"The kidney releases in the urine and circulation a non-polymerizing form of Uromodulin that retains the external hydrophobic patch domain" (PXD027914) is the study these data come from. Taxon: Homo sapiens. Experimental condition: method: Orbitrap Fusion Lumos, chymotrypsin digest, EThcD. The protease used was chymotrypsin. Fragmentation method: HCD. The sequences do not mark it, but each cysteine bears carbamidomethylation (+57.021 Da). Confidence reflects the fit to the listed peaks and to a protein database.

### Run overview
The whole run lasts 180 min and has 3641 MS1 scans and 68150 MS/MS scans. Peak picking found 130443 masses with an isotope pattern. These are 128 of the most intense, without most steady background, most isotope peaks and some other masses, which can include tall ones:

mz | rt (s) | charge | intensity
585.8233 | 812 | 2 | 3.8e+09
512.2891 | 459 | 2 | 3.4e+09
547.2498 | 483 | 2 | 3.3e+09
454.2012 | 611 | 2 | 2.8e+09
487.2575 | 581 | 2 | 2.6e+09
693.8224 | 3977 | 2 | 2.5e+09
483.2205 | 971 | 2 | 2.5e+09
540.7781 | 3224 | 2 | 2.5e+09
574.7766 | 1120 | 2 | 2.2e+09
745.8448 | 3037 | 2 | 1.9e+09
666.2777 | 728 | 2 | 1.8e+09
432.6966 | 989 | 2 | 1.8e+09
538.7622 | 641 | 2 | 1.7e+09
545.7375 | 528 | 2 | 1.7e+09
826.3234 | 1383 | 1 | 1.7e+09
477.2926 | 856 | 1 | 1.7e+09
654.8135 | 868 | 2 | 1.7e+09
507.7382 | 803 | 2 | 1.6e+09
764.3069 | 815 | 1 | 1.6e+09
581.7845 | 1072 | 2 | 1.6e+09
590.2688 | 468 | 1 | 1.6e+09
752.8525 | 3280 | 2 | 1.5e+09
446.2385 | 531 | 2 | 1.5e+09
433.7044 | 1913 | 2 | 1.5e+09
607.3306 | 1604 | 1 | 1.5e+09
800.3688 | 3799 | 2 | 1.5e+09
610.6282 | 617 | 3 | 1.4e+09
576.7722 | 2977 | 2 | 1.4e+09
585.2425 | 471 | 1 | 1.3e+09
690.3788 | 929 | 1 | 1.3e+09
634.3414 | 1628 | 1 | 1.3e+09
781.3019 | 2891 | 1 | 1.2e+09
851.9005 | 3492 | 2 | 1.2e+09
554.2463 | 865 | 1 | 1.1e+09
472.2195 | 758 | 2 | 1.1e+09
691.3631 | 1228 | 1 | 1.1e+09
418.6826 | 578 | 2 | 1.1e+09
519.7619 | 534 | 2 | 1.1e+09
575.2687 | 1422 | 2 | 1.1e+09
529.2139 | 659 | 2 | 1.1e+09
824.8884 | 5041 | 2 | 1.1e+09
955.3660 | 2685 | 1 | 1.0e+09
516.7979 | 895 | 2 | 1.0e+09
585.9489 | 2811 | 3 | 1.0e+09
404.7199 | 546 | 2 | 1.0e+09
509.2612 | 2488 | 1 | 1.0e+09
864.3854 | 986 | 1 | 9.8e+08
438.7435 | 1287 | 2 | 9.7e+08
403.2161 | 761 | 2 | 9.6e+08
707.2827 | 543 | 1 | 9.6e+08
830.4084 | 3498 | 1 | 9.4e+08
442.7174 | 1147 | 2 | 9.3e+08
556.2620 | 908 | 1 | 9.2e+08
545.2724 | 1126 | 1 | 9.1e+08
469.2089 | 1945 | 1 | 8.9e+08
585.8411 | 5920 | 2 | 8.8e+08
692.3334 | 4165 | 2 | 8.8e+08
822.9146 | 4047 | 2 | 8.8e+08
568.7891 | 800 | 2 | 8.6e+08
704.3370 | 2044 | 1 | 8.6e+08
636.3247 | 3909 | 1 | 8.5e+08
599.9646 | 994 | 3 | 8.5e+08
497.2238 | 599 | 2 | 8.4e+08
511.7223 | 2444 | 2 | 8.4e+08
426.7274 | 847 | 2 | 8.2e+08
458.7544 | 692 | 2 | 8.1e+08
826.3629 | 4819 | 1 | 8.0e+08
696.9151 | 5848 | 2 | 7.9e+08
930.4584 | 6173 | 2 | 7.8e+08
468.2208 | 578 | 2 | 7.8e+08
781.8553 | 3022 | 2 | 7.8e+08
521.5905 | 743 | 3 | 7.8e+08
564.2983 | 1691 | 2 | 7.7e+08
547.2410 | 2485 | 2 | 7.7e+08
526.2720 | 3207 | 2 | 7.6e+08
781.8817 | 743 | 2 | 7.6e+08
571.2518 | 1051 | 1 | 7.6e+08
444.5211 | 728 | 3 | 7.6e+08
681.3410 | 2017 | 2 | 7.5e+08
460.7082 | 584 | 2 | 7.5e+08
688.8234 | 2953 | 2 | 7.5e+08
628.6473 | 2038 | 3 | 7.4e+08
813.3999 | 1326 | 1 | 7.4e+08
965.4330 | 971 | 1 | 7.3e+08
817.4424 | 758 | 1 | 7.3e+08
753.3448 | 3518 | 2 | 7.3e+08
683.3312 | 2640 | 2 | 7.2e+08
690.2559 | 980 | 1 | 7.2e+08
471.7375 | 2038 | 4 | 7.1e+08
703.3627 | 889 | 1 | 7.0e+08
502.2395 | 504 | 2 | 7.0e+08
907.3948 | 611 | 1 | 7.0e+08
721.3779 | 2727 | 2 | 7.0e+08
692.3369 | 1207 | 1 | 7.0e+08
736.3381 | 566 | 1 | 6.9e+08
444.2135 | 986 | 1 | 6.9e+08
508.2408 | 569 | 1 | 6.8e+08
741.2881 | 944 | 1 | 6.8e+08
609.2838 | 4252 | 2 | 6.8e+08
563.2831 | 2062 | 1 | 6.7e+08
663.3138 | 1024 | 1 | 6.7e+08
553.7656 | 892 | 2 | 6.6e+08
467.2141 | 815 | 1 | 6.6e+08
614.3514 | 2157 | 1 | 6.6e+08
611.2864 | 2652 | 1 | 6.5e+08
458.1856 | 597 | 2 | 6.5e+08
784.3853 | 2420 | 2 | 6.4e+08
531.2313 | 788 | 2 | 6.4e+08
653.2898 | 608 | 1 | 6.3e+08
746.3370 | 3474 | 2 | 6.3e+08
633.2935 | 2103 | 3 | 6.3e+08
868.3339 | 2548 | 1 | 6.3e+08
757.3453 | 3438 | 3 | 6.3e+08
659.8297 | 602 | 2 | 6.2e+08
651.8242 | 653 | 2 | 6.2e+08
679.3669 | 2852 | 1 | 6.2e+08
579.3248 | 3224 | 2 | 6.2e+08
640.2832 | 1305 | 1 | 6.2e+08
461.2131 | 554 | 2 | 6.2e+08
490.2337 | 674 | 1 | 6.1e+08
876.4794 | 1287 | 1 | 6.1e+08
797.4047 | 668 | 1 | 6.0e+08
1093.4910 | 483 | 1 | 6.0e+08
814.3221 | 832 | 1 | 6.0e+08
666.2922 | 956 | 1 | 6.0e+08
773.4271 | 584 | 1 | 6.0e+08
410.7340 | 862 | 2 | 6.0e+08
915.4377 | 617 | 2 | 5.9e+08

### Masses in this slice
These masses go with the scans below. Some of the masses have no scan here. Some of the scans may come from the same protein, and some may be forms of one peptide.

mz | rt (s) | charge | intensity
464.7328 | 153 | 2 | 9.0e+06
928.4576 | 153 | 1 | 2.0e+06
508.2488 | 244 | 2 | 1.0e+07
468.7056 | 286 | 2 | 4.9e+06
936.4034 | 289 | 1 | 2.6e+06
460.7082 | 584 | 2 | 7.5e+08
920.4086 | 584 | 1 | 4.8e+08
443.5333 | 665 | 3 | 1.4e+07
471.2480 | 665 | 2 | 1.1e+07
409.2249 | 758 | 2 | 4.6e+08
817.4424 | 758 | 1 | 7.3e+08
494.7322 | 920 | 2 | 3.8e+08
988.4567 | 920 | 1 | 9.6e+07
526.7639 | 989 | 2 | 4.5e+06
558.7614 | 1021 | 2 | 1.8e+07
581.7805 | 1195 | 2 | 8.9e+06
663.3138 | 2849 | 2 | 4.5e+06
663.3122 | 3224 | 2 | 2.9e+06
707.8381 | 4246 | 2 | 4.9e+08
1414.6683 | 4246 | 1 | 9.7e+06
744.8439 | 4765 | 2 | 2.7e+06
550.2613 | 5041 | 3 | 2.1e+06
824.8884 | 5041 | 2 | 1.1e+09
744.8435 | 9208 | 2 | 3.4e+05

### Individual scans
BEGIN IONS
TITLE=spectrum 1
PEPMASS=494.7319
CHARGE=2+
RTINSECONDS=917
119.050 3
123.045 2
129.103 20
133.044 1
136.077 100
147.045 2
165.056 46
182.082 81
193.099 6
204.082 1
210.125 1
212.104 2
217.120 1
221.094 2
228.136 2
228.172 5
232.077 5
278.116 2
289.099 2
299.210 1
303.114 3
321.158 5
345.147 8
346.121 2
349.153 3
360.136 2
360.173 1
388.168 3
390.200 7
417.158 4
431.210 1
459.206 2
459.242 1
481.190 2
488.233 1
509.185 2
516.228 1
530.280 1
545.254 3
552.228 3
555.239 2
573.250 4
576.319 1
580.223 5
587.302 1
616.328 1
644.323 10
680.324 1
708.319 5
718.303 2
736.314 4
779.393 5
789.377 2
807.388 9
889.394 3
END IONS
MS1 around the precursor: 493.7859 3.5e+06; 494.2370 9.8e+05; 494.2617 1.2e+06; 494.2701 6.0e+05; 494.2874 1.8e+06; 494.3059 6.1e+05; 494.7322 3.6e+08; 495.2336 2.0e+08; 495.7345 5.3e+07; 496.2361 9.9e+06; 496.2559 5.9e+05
Assigned peaks: 182.082 is y1 | 345.147 is y2 | 889.394 is y8 | 228.172 is b2 | 299.210 is b3 | 459.242 is b4 | 530.280 is b5 | 587.302 is b6 | 644.323 is b7 | 807.388 is b8 | 789.377 is b8-H2O | 616.328 is a7 | 779.393 is a8 | 193.099 is int(GY-CO) | 204.082 is int(AC-CO) | 221.094 is int(GY) | 232.077 is int(AC) | 278.116 is int(GGY) | 289.099 is int(CAG) | 303.114 is int(ACA) | 346.121 is int(CAGG) | 349.153 is int(AGGY) | 360.136 is int(ACAG) | 360.173 is int(KAC) | 431.210 is int(KACA) | 133.044 is imm C(cam) | 136.077 is imm Y
Sequence: VKACAGGYY
Confidence: firm, 99%

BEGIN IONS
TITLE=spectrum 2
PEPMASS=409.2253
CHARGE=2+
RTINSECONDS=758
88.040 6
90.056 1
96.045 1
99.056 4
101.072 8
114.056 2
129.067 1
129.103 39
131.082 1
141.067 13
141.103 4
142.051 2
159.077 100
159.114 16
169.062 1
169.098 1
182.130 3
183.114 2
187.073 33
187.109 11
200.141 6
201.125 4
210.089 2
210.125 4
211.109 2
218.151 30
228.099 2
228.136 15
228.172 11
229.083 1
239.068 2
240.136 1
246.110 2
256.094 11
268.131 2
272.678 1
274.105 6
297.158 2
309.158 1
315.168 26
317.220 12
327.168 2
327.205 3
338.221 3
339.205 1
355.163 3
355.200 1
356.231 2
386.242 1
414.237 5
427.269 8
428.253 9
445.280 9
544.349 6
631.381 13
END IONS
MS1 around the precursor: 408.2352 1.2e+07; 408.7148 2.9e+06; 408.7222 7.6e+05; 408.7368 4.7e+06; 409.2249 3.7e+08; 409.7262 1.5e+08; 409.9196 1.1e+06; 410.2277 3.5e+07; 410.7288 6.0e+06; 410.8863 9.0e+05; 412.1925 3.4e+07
Assigned peaks: 90.056 is y1 | 218.151 is y2 | 317.220 is y3 | 445.280 is y4 | 544.349 is y5 | 272.678 is y5^2+ | 631.381 is y6 | 187.073 is b2 | 274.105 is b3 | 200.141 is y2-H2O | 201.125 is y2-NH3 | 427.269 is y4-H2O | 428.253 is y4-NH3 | 169.062 is b2-H2O | 256.094 is b3-H2O | 355.163 is b4-H2O | 88.040 is a1 | 159.077 is a2 | 246.110 is a3 | 159.114 is int(SV-CO) | 169.098 is int(SV-H2O) | 187.109 is int(SV) | 228.136 is int(VQ) | 228.172 is int(VK) | 297.158 is int(SVQ-H2O) | 315.168 is int(SVQ) | 327.205 is int(VQV) | 356.231 is int(QVK) | 414.237 is int(SVQV) | 101.072 is imm Q
Sequence: DASVQVKA
Confidence: firm, 99%

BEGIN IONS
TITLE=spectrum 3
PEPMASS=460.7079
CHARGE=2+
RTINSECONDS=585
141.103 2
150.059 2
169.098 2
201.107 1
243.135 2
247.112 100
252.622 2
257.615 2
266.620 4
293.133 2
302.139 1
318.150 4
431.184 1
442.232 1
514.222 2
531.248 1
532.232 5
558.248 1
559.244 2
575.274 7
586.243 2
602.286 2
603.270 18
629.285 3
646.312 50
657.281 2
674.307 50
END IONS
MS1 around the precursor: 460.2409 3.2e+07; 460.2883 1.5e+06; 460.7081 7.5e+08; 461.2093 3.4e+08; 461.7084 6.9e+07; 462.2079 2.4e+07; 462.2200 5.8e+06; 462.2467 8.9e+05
Assigned peaks: 150.059 is y1 | 247.112 is y2 | 318.150 is y3 | 431.184 is b3 | 532.232 is b4 | 266.620 is b4^2+ | 603.270 is b5 | 302.139 is b5^2+ | 674.307 is b6 | 514.222 is b4-H2O | 257.615 is b4-H2O^2+ | 586.243 is b5-NH3 | 293.133 is b5-H2O^2+ | 657.281 is b6-NH3 | 575.274 is a5 | 646.312 is a6 | 141.103 is int(AP-CO) | 169.098 is int(AP)
Sequence: RCNTAAPM
Confidence: firm, 99%

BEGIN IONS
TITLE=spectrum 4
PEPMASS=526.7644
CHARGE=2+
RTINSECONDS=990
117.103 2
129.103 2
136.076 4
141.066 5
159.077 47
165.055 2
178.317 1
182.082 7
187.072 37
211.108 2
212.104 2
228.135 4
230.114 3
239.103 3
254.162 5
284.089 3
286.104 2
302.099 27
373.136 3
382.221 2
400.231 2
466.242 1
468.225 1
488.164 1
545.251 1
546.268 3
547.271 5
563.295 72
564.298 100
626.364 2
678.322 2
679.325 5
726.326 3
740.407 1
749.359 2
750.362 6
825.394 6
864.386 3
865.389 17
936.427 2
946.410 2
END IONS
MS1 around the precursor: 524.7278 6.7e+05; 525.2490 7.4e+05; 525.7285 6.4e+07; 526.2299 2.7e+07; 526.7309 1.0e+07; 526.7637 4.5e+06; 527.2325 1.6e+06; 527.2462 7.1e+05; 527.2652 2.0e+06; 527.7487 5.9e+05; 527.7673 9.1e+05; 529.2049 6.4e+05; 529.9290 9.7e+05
Assigned peaks: 182.082 is y1 | 239.103 is y2 | 726.326 is y7 | 825.394 is y8 | 228.135 is b2 | 936.427 is y9-NH3 | 211.108 is b2-NH3 | 136.076 is imm Y
Sequence: VQVKACAGGY
Confidence: good, 90%

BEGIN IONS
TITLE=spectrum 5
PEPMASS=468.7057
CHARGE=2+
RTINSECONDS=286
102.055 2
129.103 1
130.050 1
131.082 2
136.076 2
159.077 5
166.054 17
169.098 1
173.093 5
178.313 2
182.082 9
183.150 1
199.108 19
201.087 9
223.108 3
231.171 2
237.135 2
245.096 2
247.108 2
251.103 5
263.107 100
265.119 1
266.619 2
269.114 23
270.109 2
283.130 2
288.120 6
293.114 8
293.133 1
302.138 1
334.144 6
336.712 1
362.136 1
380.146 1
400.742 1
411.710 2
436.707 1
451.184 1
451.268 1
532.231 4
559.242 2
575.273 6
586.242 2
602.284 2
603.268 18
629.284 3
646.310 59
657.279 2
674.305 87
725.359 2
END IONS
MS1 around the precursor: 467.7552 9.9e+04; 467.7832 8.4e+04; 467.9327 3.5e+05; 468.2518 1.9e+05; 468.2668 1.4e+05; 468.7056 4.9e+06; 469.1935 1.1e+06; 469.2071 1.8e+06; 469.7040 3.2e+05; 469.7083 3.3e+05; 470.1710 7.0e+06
Against scan 3, this peptide measures about 16.00 Da heavier. The peaks in common include that scan's b4, b4^2+, b5, b5^2+ and b6. Shifted by that mass: scan 3's y1 to 166.054, y2 to 263.107, y3 to 334.144.
Assigned peaks: 166.054 is y1 | 263.107 is y2 | 334.144 is y3 | 532.231 is b4 | 266.619 is b4^2+ | 603.268 is b5 | 302.138 is b5^2+ | 674.305 is b6 | 102.055 is y1-CH4SO | 199.108 is y2-CH4SO | 245.096 is y2-H2O | 586.242 is b5-NH3 | 293.133 is b5-H2O^2+ | 657.279 is b6-NH3 | 575.273 is a5 | 646.310 is a6 | 436.707 is p-CH4SO^2+ | 169.098 is int(AP) | 173.093 is int(TA)
Sequence: RCNTAAPM(ox)
Confidence: firm, 99%

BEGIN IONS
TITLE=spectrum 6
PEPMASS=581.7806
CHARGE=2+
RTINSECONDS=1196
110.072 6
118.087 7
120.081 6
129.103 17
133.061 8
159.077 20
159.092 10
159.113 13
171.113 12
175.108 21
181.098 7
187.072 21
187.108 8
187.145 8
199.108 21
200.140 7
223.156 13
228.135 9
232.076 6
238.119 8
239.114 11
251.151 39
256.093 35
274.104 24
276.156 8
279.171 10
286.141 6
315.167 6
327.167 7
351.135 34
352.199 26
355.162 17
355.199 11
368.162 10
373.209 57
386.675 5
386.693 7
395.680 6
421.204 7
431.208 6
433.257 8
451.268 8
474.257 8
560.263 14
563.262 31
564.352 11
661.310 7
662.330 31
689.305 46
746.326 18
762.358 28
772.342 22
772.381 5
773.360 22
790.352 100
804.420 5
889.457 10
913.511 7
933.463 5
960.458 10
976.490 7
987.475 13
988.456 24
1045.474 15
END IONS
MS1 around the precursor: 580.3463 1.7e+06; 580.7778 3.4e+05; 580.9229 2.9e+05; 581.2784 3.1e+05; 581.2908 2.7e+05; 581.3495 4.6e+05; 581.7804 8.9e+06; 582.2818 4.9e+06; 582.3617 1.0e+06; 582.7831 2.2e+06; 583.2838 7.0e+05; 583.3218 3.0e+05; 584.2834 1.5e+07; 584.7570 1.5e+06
Against scan 2, the neutral mass is about 345.11 Da heavier. Recurring here: that scan's b2 and b3. Moved by the same mass: scan 2's y2 to 563.262 (y6 here), y3 to 662.330 (y7 here), y5 to 889.457 (y9 here), y6 to 976.490 (y10 here).
Assigned peaks: 133.061 is y2 | 563.262 is y6 | 662.330 is y7 | 889.457 is y9 | 976.490 is y10 | 187.072 is b2 | 274.104 is b3 | 773.360 is y8-NH3 | 256.093 is b3-H2O | 355.162 is b4-H2O | 159.077 is a2 | 315.167 is int(SVQ) | 431.208 is int(KACA)
Sequence: DASVQVKACAGG
Confidence: good, 90%
Likely interfering peptide: RNTGMETPTGV, charge 2, m/z 581.78; its peaks: 118.087 is y1 | 175.108 is y2 | 276.156 is y3 | 373.209 is y4 | 474.257 is y5 | 560.263 is b5 | 689.305 is b6 | 790.352 is b7 | 988.456 is b9 | 1045.474 is b10

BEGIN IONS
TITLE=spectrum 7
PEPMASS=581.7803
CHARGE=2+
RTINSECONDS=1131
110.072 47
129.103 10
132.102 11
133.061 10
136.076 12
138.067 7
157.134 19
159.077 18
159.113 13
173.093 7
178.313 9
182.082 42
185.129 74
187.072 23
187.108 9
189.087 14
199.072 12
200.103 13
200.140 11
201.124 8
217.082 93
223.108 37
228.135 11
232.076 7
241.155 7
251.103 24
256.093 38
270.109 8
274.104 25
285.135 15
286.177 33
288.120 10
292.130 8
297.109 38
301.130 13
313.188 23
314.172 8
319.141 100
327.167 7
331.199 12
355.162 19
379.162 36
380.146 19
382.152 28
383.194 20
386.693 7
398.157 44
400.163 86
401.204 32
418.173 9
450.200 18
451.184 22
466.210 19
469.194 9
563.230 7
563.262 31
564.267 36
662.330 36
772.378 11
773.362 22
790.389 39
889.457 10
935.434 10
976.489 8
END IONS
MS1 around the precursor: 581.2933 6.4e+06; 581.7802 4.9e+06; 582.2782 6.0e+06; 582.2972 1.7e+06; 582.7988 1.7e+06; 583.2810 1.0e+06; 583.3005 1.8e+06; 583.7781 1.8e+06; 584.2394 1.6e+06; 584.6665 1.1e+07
The same precursor as scan 6. Shared peaks include scan 6's b2, b3, y2, y6, y7, y9 and y10.
Assigned peaks: 133.061 is y2 | 563.262 is y6 | 662.330 is y7 | 790.389 is y8 | 889.457 is y9 | 976.489 is y10 | 187.072 is b2 | 274.104 is b3 | 773.362 is y8-NH3 | 256.093 is b3-H2O | 355.162 is b4-H2O | 159.077 is a2
Sequence: DASVQVKACAGG
Confidence: firm, 99%

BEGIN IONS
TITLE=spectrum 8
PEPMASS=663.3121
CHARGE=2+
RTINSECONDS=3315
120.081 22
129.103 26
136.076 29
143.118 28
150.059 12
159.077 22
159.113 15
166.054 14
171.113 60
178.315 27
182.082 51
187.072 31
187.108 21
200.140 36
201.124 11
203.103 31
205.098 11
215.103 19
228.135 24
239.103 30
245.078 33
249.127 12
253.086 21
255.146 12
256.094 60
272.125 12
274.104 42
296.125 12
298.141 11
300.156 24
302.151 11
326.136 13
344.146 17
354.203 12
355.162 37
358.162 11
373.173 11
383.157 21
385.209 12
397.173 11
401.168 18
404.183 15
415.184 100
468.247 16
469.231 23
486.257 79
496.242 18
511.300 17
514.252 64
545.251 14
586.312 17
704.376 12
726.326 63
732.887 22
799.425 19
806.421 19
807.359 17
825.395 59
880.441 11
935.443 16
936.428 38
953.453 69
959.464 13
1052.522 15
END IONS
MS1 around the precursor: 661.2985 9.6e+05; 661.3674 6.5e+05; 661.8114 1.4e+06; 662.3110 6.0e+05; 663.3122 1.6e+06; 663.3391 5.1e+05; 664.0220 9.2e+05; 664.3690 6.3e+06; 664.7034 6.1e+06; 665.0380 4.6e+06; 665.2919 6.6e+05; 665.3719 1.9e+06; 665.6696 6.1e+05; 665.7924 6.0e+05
Compared with scan 6, this peptide measures about 163.06 Da heavier. The peaks in common include that scan's b2 and b3. Moved by the same mass: that scan's y2 to 296.125 (y3 here), y6 to 726.326 (y7 here), y7 to 825.395 (y8 here), y9 to 1052.522 (y10 here).
Assigned peaks: 182.082 is y1 | 239.103 is y2 | 296.125 is y3 | 726.326 is y7 | 825.395 is y8 | 953.453 is y9 | 1052.522 is y10 | 187.072 is b2 | 274.104 is b3 | 373.173 is b4 | 799.425 is b8 | 959.464 is b9 | 936.428 is y9-NH3 | 256.094 is b3-H2O | 355.162 is b4-H2O | 159.077 is a2 | 136.076 is imm Y
Sequence: DASVQVKACAGGY
Confidence: firm, 99%

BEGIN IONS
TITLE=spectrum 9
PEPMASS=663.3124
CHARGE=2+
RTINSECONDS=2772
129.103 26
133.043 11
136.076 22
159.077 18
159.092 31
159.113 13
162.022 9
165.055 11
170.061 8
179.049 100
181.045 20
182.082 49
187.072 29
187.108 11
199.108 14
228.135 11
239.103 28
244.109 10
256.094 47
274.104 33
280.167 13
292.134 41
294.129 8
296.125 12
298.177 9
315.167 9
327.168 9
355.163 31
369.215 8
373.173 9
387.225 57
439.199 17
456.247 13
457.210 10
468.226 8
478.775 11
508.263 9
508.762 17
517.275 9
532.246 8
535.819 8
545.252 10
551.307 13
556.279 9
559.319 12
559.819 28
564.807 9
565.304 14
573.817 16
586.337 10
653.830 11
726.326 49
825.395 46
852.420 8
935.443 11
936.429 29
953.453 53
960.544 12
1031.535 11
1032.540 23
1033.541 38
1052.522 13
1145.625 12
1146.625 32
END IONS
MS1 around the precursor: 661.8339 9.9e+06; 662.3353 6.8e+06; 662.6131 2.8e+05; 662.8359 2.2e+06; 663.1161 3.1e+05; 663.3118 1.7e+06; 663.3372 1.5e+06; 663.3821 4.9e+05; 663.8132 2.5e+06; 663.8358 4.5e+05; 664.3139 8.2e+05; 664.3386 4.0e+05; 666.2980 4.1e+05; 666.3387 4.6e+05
The same precursor as scan 8, but 9 min earlier. The peaks in common include that scan's b4, y1, y2, y3, y7, y8, y9 and y10.
Assigned peaks: 182.082 is y1 | 239.103 is y2 | 296.125 is y3 | 726.326 is y7 | 825.395 is y8 | 953.453 is y9 | 1052.522 is y10 | 187.072 is b2 | 274.104 is b3 | 373.173 is b4 | 936.429 is y9-NH3 | 256.094 is b3-H2O | 355.163 is b4-H2O | 159.077 is a2 | 315.167 is int(SVQ) | 133.043 is imm C(cam) | 136.076 is imm Y
Sequence: DASVQVKACAGGY
Confidence: firm, 99%

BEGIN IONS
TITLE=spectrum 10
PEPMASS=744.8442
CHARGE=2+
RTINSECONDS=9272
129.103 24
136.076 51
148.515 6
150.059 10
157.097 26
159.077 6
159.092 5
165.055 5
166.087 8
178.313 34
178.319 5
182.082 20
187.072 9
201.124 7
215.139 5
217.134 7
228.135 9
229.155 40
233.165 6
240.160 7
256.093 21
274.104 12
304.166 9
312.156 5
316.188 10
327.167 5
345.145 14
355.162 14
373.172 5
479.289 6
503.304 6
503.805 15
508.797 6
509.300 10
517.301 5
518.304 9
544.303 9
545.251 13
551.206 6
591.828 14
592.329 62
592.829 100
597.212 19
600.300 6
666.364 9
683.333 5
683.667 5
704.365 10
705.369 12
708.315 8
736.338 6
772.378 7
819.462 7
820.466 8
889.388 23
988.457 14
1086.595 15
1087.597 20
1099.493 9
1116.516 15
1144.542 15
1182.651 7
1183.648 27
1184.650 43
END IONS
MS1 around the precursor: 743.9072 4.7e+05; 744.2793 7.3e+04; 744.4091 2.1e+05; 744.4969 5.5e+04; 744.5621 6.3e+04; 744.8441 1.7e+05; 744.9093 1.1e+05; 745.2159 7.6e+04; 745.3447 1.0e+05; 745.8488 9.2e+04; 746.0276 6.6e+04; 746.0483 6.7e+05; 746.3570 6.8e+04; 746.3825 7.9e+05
Compared with scan 9, the neutral mass is about 163.06 Da heavier. Shared peaks include scan 9's b2, b3, b4 and y1. Shifted by that mass: scan 9's y7 to 889.388 (y8 here), y8 to 988.457 (y9 here), y9 to 1116.516 (y10 here).
Assigned peaks: 182.082 is y1 | 345.145 is y2 | 889.388 is y8 | 988.457 is y9 | 1116.516 is y10 | 187.072 is b2 | 274.104 is b3 | 373.172 is b4 | 600.300 is b6 | 1144.542 is b12 | 1099.493 is y10-NH3 | 256.093 is b3-H2O | 355.162 is b4-H2O | 159.077 is a2 | 736.338 is p-NH3^2+ | 136.076 is imm Y
Sequence: DASVQVKACAGGYY
Confidence: firm, 99%

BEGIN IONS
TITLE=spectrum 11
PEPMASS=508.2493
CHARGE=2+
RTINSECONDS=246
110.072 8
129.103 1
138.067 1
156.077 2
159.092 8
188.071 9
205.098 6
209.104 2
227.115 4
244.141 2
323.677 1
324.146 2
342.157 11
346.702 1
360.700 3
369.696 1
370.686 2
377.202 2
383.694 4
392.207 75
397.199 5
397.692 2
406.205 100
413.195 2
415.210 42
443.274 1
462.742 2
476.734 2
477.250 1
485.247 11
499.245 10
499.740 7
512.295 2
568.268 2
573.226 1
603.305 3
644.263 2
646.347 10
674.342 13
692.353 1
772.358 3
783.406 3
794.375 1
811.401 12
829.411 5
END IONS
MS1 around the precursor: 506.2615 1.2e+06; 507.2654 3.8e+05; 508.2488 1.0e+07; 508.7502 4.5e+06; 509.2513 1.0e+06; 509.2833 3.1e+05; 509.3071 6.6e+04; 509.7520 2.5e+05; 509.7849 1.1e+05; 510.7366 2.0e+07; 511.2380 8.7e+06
Assigned peaks: 205.098 is y1 | 342.157 is y2 | 413.195 is y3 | 573.226 is y4 | 644.263 is y5 | 772.358 is y6 | 244.141 is b2 | 443.274 is b4 | 603.305 is b5 | 674.342 is b6 | 811.401 is b7 | 406.205 is b7^2+ | 324.146 is y2-H2O | 227.115 is b2-NH3 | 794.375 is b7-NH3 | 397.199 is b7-H2O^2+ | 397.692 is b7-NH3^2+ | 646.347 is a6 | 783.406 is a7 | 499.245 is p-H2O^2+ | 499.740 is p-NH3^2+ | 209.104 is int(AH) | 110.072 is imm H | 159.092 is imm W
Sequence: SRKACAHW
Confidence: firm, 99%

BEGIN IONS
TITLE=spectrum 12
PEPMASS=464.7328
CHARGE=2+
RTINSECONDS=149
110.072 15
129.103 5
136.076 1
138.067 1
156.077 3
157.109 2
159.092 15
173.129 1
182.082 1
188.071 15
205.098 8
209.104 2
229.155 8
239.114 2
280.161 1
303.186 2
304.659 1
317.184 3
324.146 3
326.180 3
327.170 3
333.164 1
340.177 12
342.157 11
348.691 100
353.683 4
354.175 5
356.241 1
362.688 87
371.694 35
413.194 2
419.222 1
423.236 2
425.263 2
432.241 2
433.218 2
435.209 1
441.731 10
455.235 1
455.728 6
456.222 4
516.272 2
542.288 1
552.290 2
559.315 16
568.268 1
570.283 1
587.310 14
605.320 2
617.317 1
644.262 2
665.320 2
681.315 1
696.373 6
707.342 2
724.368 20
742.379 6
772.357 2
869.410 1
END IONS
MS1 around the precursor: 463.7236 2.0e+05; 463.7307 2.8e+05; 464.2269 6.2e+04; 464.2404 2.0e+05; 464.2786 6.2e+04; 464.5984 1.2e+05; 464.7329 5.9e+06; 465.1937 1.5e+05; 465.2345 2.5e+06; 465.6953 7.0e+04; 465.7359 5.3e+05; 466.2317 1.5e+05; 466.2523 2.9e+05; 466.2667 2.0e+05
Against scan 11, this peptide measures about 87.03 Da lighter. Recurring here: that scan's y1, y2, y3, y5 and y6. Shifted by that mass, divided by the ion's charge: scan 11's b4 to 356.241 (b3 here), b5 to 516.272 (b4 here), b6 to 587.310 (b5 here), b7 to 724.368 (b6 here), b7^2+ to 362.688 (b6^2+ here).
Assigned peaks: 205.098 is y1 | 342.157 is y2 | 413.194 is y3 | 644.262 is y5 | 772.357 is y6 | 356.241 is b3 | 516.272 is b4 | 587.310 is b5 | 724.368 is b6 | 362.688 is b6^2+ | 324.146 is y2-H2O | 570.283 is b5-NH3 | 707.342 is b6-NH3 | 353.683 is b6-H2O^2+ | 354.175 is b6-NH3^2+ | 559.315 is a5 | 696.373 is a6 | 455.728 is p-H2O^2+ | 456.222 is p-NH3^2+ | 209.104 is int(AH) | 110.072 is imm H | 159.092 is imm W
Sequence: RKACAHW
Confidence: firm, 99%

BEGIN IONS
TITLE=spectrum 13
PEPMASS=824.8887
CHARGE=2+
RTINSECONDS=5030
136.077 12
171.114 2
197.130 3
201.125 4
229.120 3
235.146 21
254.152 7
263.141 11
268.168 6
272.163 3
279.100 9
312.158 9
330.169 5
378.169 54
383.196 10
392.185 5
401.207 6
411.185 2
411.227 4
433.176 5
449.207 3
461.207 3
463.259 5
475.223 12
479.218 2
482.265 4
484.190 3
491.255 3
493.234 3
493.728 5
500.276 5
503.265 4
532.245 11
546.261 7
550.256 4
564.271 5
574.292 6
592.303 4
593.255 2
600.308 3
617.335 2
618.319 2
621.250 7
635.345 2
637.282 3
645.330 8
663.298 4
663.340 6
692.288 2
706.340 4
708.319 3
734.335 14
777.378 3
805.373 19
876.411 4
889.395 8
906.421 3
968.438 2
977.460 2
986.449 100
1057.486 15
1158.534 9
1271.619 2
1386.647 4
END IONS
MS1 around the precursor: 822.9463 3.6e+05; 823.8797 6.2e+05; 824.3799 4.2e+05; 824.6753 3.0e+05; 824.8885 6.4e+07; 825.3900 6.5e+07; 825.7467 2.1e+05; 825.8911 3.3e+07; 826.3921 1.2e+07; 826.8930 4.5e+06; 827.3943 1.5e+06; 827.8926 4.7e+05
Assigned peaks: 503.265 is y4 | 663.298 is y5 | 889.395 is y7 | 986.449 is y8 | 493.728 is y8^2+ | 1057.486 is y9 | 1158.534 is y10 | 1271.619 is y11 | 1386.647 is y12 | 263.141 is b2 | 378.169 is b3 | 491.255 is b4 | 592.303 is b5 | 663.340 is b6 | 968.438 is y8-H2O | 574.292 is b5-H2O | 645.330 is b6-H2O | 235.146 is a2 | 463.259 is a4 | 635.345 is a6 | 201.125 is int(N(deam)L-CO) | 229.120 is int(N(deam)L) | 279.100 is int(YN(deam)) | 312.158 is int(N(deam)LT-H2O) | 330.169 is int(N(deam)LT) | 392.185 is int(YN(deam)L) | 401.207 is int(N(deam)LTA) | 411.185 is int(CHL) | 484.190 is int(PPEC) | 493.234 is int(YN(deam)LT) | 621.250 is int(PPECH) | 637.282 is int(PECHL) | 708.319 is int(PECHLA) | 734.335 is int(PPECHL) | 136.077 is imm Y
Sequence: VYN(deam)LTAPPECHLAY
Confidence: firm, 99%

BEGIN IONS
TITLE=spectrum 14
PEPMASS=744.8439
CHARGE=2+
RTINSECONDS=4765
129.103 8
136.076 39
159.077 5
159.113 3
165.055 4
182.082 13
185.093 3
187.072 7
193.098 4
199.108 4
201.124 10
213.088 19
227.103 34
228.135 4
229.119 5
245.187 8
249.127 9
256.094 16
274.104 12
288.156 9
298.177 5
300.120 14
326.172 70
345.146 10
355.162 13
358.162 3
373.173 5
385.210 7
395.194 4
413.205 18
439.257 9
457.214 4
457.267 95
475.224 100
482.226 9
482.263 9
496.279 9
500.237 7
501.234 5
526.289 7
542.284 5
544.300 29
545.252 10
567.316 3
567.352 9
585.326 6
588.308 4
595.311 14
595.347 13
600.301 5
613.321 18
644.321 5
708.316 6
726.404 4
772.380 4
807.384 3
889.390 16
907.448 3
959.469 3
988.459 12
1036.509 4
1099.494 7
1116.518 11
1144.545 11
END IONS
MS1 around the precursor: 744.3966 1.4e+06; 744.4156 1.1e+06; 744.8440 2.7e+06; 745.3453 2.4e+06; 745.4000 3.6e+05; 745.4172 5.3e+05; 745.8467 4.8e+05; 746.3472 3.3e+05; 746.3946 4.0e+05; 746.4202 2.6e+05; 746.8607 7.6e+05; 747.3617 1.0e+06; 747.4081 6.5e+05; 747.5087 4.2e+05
The same precursor as scan 10, but 75 min earlier. Recurring here: that scan's b4, b6, b12, y1, y2, y8, y9 and y10.
Assigned peaks: 182.082 is y1 | 345.146 is y2 | 889.390 is y8 | 988.459 is y9 | 1116.518 is y10 | 187.072 is b2 | 274.104 is b3 | 373.173 is b4 | 501.234 is b5 | 600.301 is b6 | 959.469 is b9 | 1144.545 is b12 | 1099.494 is y10-NH3 | 256.094 is b3-H2O | 355.162 is b4-H2O | 159.077 is a2 | 136.076 is imm Y
Sequence: DASVQVKACAGGYY
Confidence: firm, 99%

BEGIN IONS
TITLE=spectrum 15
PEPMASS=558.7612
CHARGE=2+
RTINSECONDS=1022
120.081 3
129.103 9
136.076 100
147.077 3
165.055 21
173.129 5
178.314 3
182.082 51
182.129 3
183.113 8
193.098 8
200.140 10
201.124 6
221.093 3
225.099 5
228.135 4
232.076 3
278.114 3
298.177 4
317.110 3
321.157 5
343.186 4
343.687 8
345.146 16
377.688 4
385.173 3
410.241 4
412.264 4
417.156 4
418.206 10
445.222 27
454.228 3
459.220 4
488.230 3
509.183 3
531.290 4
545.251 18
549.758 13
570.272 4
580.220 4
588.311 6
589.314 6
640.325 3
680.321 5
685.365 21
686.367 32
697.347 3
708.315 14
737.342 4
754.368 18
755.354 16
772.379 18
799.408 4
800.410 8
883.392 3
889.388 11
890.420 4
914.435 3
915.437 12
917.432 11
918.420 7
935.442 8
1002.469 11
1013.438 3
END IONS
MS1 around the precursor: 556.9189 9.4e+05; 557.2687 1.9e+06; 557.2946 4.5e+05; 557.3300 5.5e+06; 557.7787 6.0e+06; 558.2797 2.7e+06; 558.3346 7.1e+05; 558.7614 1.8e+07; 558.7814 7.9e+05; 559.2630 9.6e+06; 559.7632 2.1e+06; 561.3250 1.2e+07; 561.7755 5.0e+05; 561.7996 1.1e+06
Relative to scan 1, the neutral mass is about 128.06 Da heavier. Shared peaks include scan 1's y1, y2 and y8. Shifted by that mass: scan 1's b7 to 772.379 (b8 here), b8 to 935.442 (b9 here).
Assigned peaks: 182.082 is y1 | 345.146 is y2 | 889.388 is y8 | 228.135 is b2 | 772.379 is b8 | 935.442 is b9 | 410.241 is b4-NH3 | 570.272 is b5-NH3 | 640.325 is b6-H2O | 321.157 is b6-NH3^2+ | 697.347 is b7-H2O | 754.368 is b8-H2O | 755.354 is b8-NH3 | 377.688 is b8-H2O^2+ | 917.432 is b9-H2O | 918.420 is b9-NH3 | 459.220 is b9-H2O^2+ | 200.140 is a2 | 549.758 is p-H2O^2+ | 193.098 is int(GY-CO) | 221.093 is int(GY) | 232.076 is int(AC) | 278.114 is int(GGY) | 136.076 is imm Y
Sequence: QVKACAGGYY
Confidence: fair, 80%
Other candidates: anything else (speculative, 20%)

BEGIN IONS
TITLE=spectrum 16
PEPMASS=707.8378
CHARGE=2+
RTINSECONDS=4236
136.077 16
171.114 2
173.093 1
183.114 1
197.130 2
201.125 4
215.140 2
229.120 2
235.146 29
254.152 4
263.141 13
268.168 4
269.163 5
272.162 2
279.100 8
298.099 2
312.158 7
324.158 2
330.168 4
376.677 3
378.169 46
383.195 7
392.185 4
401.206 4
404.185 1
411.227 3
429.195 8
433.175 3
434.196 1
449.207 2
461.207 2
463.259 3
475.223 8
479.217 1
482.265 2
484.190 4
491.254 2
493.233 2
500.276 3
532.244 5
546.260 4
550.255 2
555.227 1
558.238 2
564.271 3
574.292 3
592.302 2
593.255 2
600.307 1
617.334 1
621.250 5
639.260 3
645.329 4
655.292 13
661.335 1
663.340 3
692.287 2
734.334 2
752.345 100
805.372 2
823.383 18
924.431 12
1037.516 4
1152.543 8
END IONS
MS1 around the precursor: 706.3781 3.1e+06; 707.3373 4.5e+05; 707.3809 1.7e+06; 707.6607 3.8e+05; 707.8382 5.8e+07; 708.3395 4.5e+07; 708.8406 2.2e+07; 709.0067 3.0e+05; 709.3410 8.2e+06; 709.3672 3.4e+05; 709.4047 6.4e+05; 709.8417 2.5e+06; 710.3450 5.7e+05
Against scan 13, this peptide measures about 234.10 Da lighter. Recurring here: scan 13's b2, b3, b4, b5 and b6. Moved by the same mass, divided by the ion's charge: that scan's y4 to 269.163 (y2 here), y5 to 429.195 (y3 here), y7 to 655.292 (y5 here), y8 to 752.345 (y6 here), y8^2+ to 376.677 (y6^2+ here).
Assigned peaks: 269.163 is y2 | 429.195 is y3 | 558.238 is y4 | 655.292 is y5 | 752.345 is y6 | 376.677 is y6^2+ | 823.383 is y7 | 924.431 is y8 | 1037.516 is y9 | 1152.543 is y10 | 263.141 is b2 | 378.169 is b3 | 491.254 is b4 | 592.302 is b5 | 663.340 is b6 | 734.334 is y6-H2O | 805.372 is y7-H2O | 574.292 is b5-H2O | 645.329 is b6-H2O | 235.146 is a2 | 463.259 is a4 | 173.093 is int(TA) | 197.130 is int(LT-H2O) | 201.125 is int(N(deam)L-CO) | 215.140 is int(LT) | 229.120 is int(N(deam)L) | 279.100 is int(YN(deam)) | 298.099 is int(CH) | 312.158 is int(N(deam)LT-H2O) | 324.158 is int(PPE) | 330.168 is int(N(deam)LT) | 392.185 is int(YN(deam)L) | 401.206 is int(N(deam)LTA) | 484.190 is int(PPEC) | 493.233 is int(YN(deam)LT) | 621.250 is int(PPECH) | 136.077 is imm Y
Sequence: VYN(deam)LTAPPECHL
Confidence: firm, 99%

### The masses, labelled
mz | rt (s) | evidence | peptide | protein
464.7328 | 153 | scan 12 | RKACAHW | UMOD
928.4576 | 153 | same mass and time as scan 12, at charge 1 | RKACAHW | UMOD
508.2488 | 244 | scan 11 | SRKACAHW | UMOD
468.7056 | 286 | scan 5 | RCNTAAPM(ox) | UMOD
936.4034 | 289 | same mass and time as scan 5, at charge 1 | RCNTAAPM(ox) | UMOD
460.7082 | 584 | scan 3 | RCNTAAPM | UMOD
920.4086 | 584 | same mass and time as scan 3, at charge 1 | RCNTAAPM | UMOD
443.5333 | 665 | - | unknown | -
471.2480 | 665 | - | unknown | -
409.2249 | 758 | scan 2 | DASVQVKA | UMOD
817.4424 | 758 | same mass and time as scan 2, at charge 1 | DASVQVKA | UMOD
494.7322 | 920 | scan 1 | VKACAGGYY | UMOD
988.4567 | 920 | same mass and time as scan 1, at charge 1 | VKACAGGYY | UMOD
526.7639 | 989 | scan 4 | VQVKACAGGY | UMOD
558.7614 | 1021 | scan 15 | QVKACAGGYY (uncertain) | UMOD, if the peptide is right
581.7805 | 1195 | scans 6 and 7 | DASVQVKACAGG | UMOD
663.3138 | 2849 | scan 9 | DASVQVKACAGGY | UMOD
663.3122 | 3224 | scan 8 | DASVQVKACAGGY | UMOD
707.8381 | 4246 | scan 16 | VYN(deam)LTAPPECHL | UMOD
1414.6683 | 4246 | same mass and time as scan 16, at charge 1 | VYN(deam)LTAPPECHL | UMOD
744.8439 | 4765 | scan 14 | DASVQVKACAGGYY | UMOD
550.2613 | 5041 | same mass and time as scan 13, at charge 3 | VYN(deam)LTAPPECHLAY | UMOD
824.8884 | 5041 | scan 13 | VYN(deam)LTAPPECHLAY | UMOD
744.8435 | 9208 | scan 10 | DASVQVKACAGGYY | UMOD

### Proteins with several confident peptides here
- Scans 1, 2, 3, 4, 5, 6, 7, 8, 9, 10, 11, 12, 13, 14 and 16: 11 peptides of Uromodulin (UMOD, P07911). These scans cover residues 222-229, 244-251 and 259-286 of its 640 residues. Scan 15 may belong here too.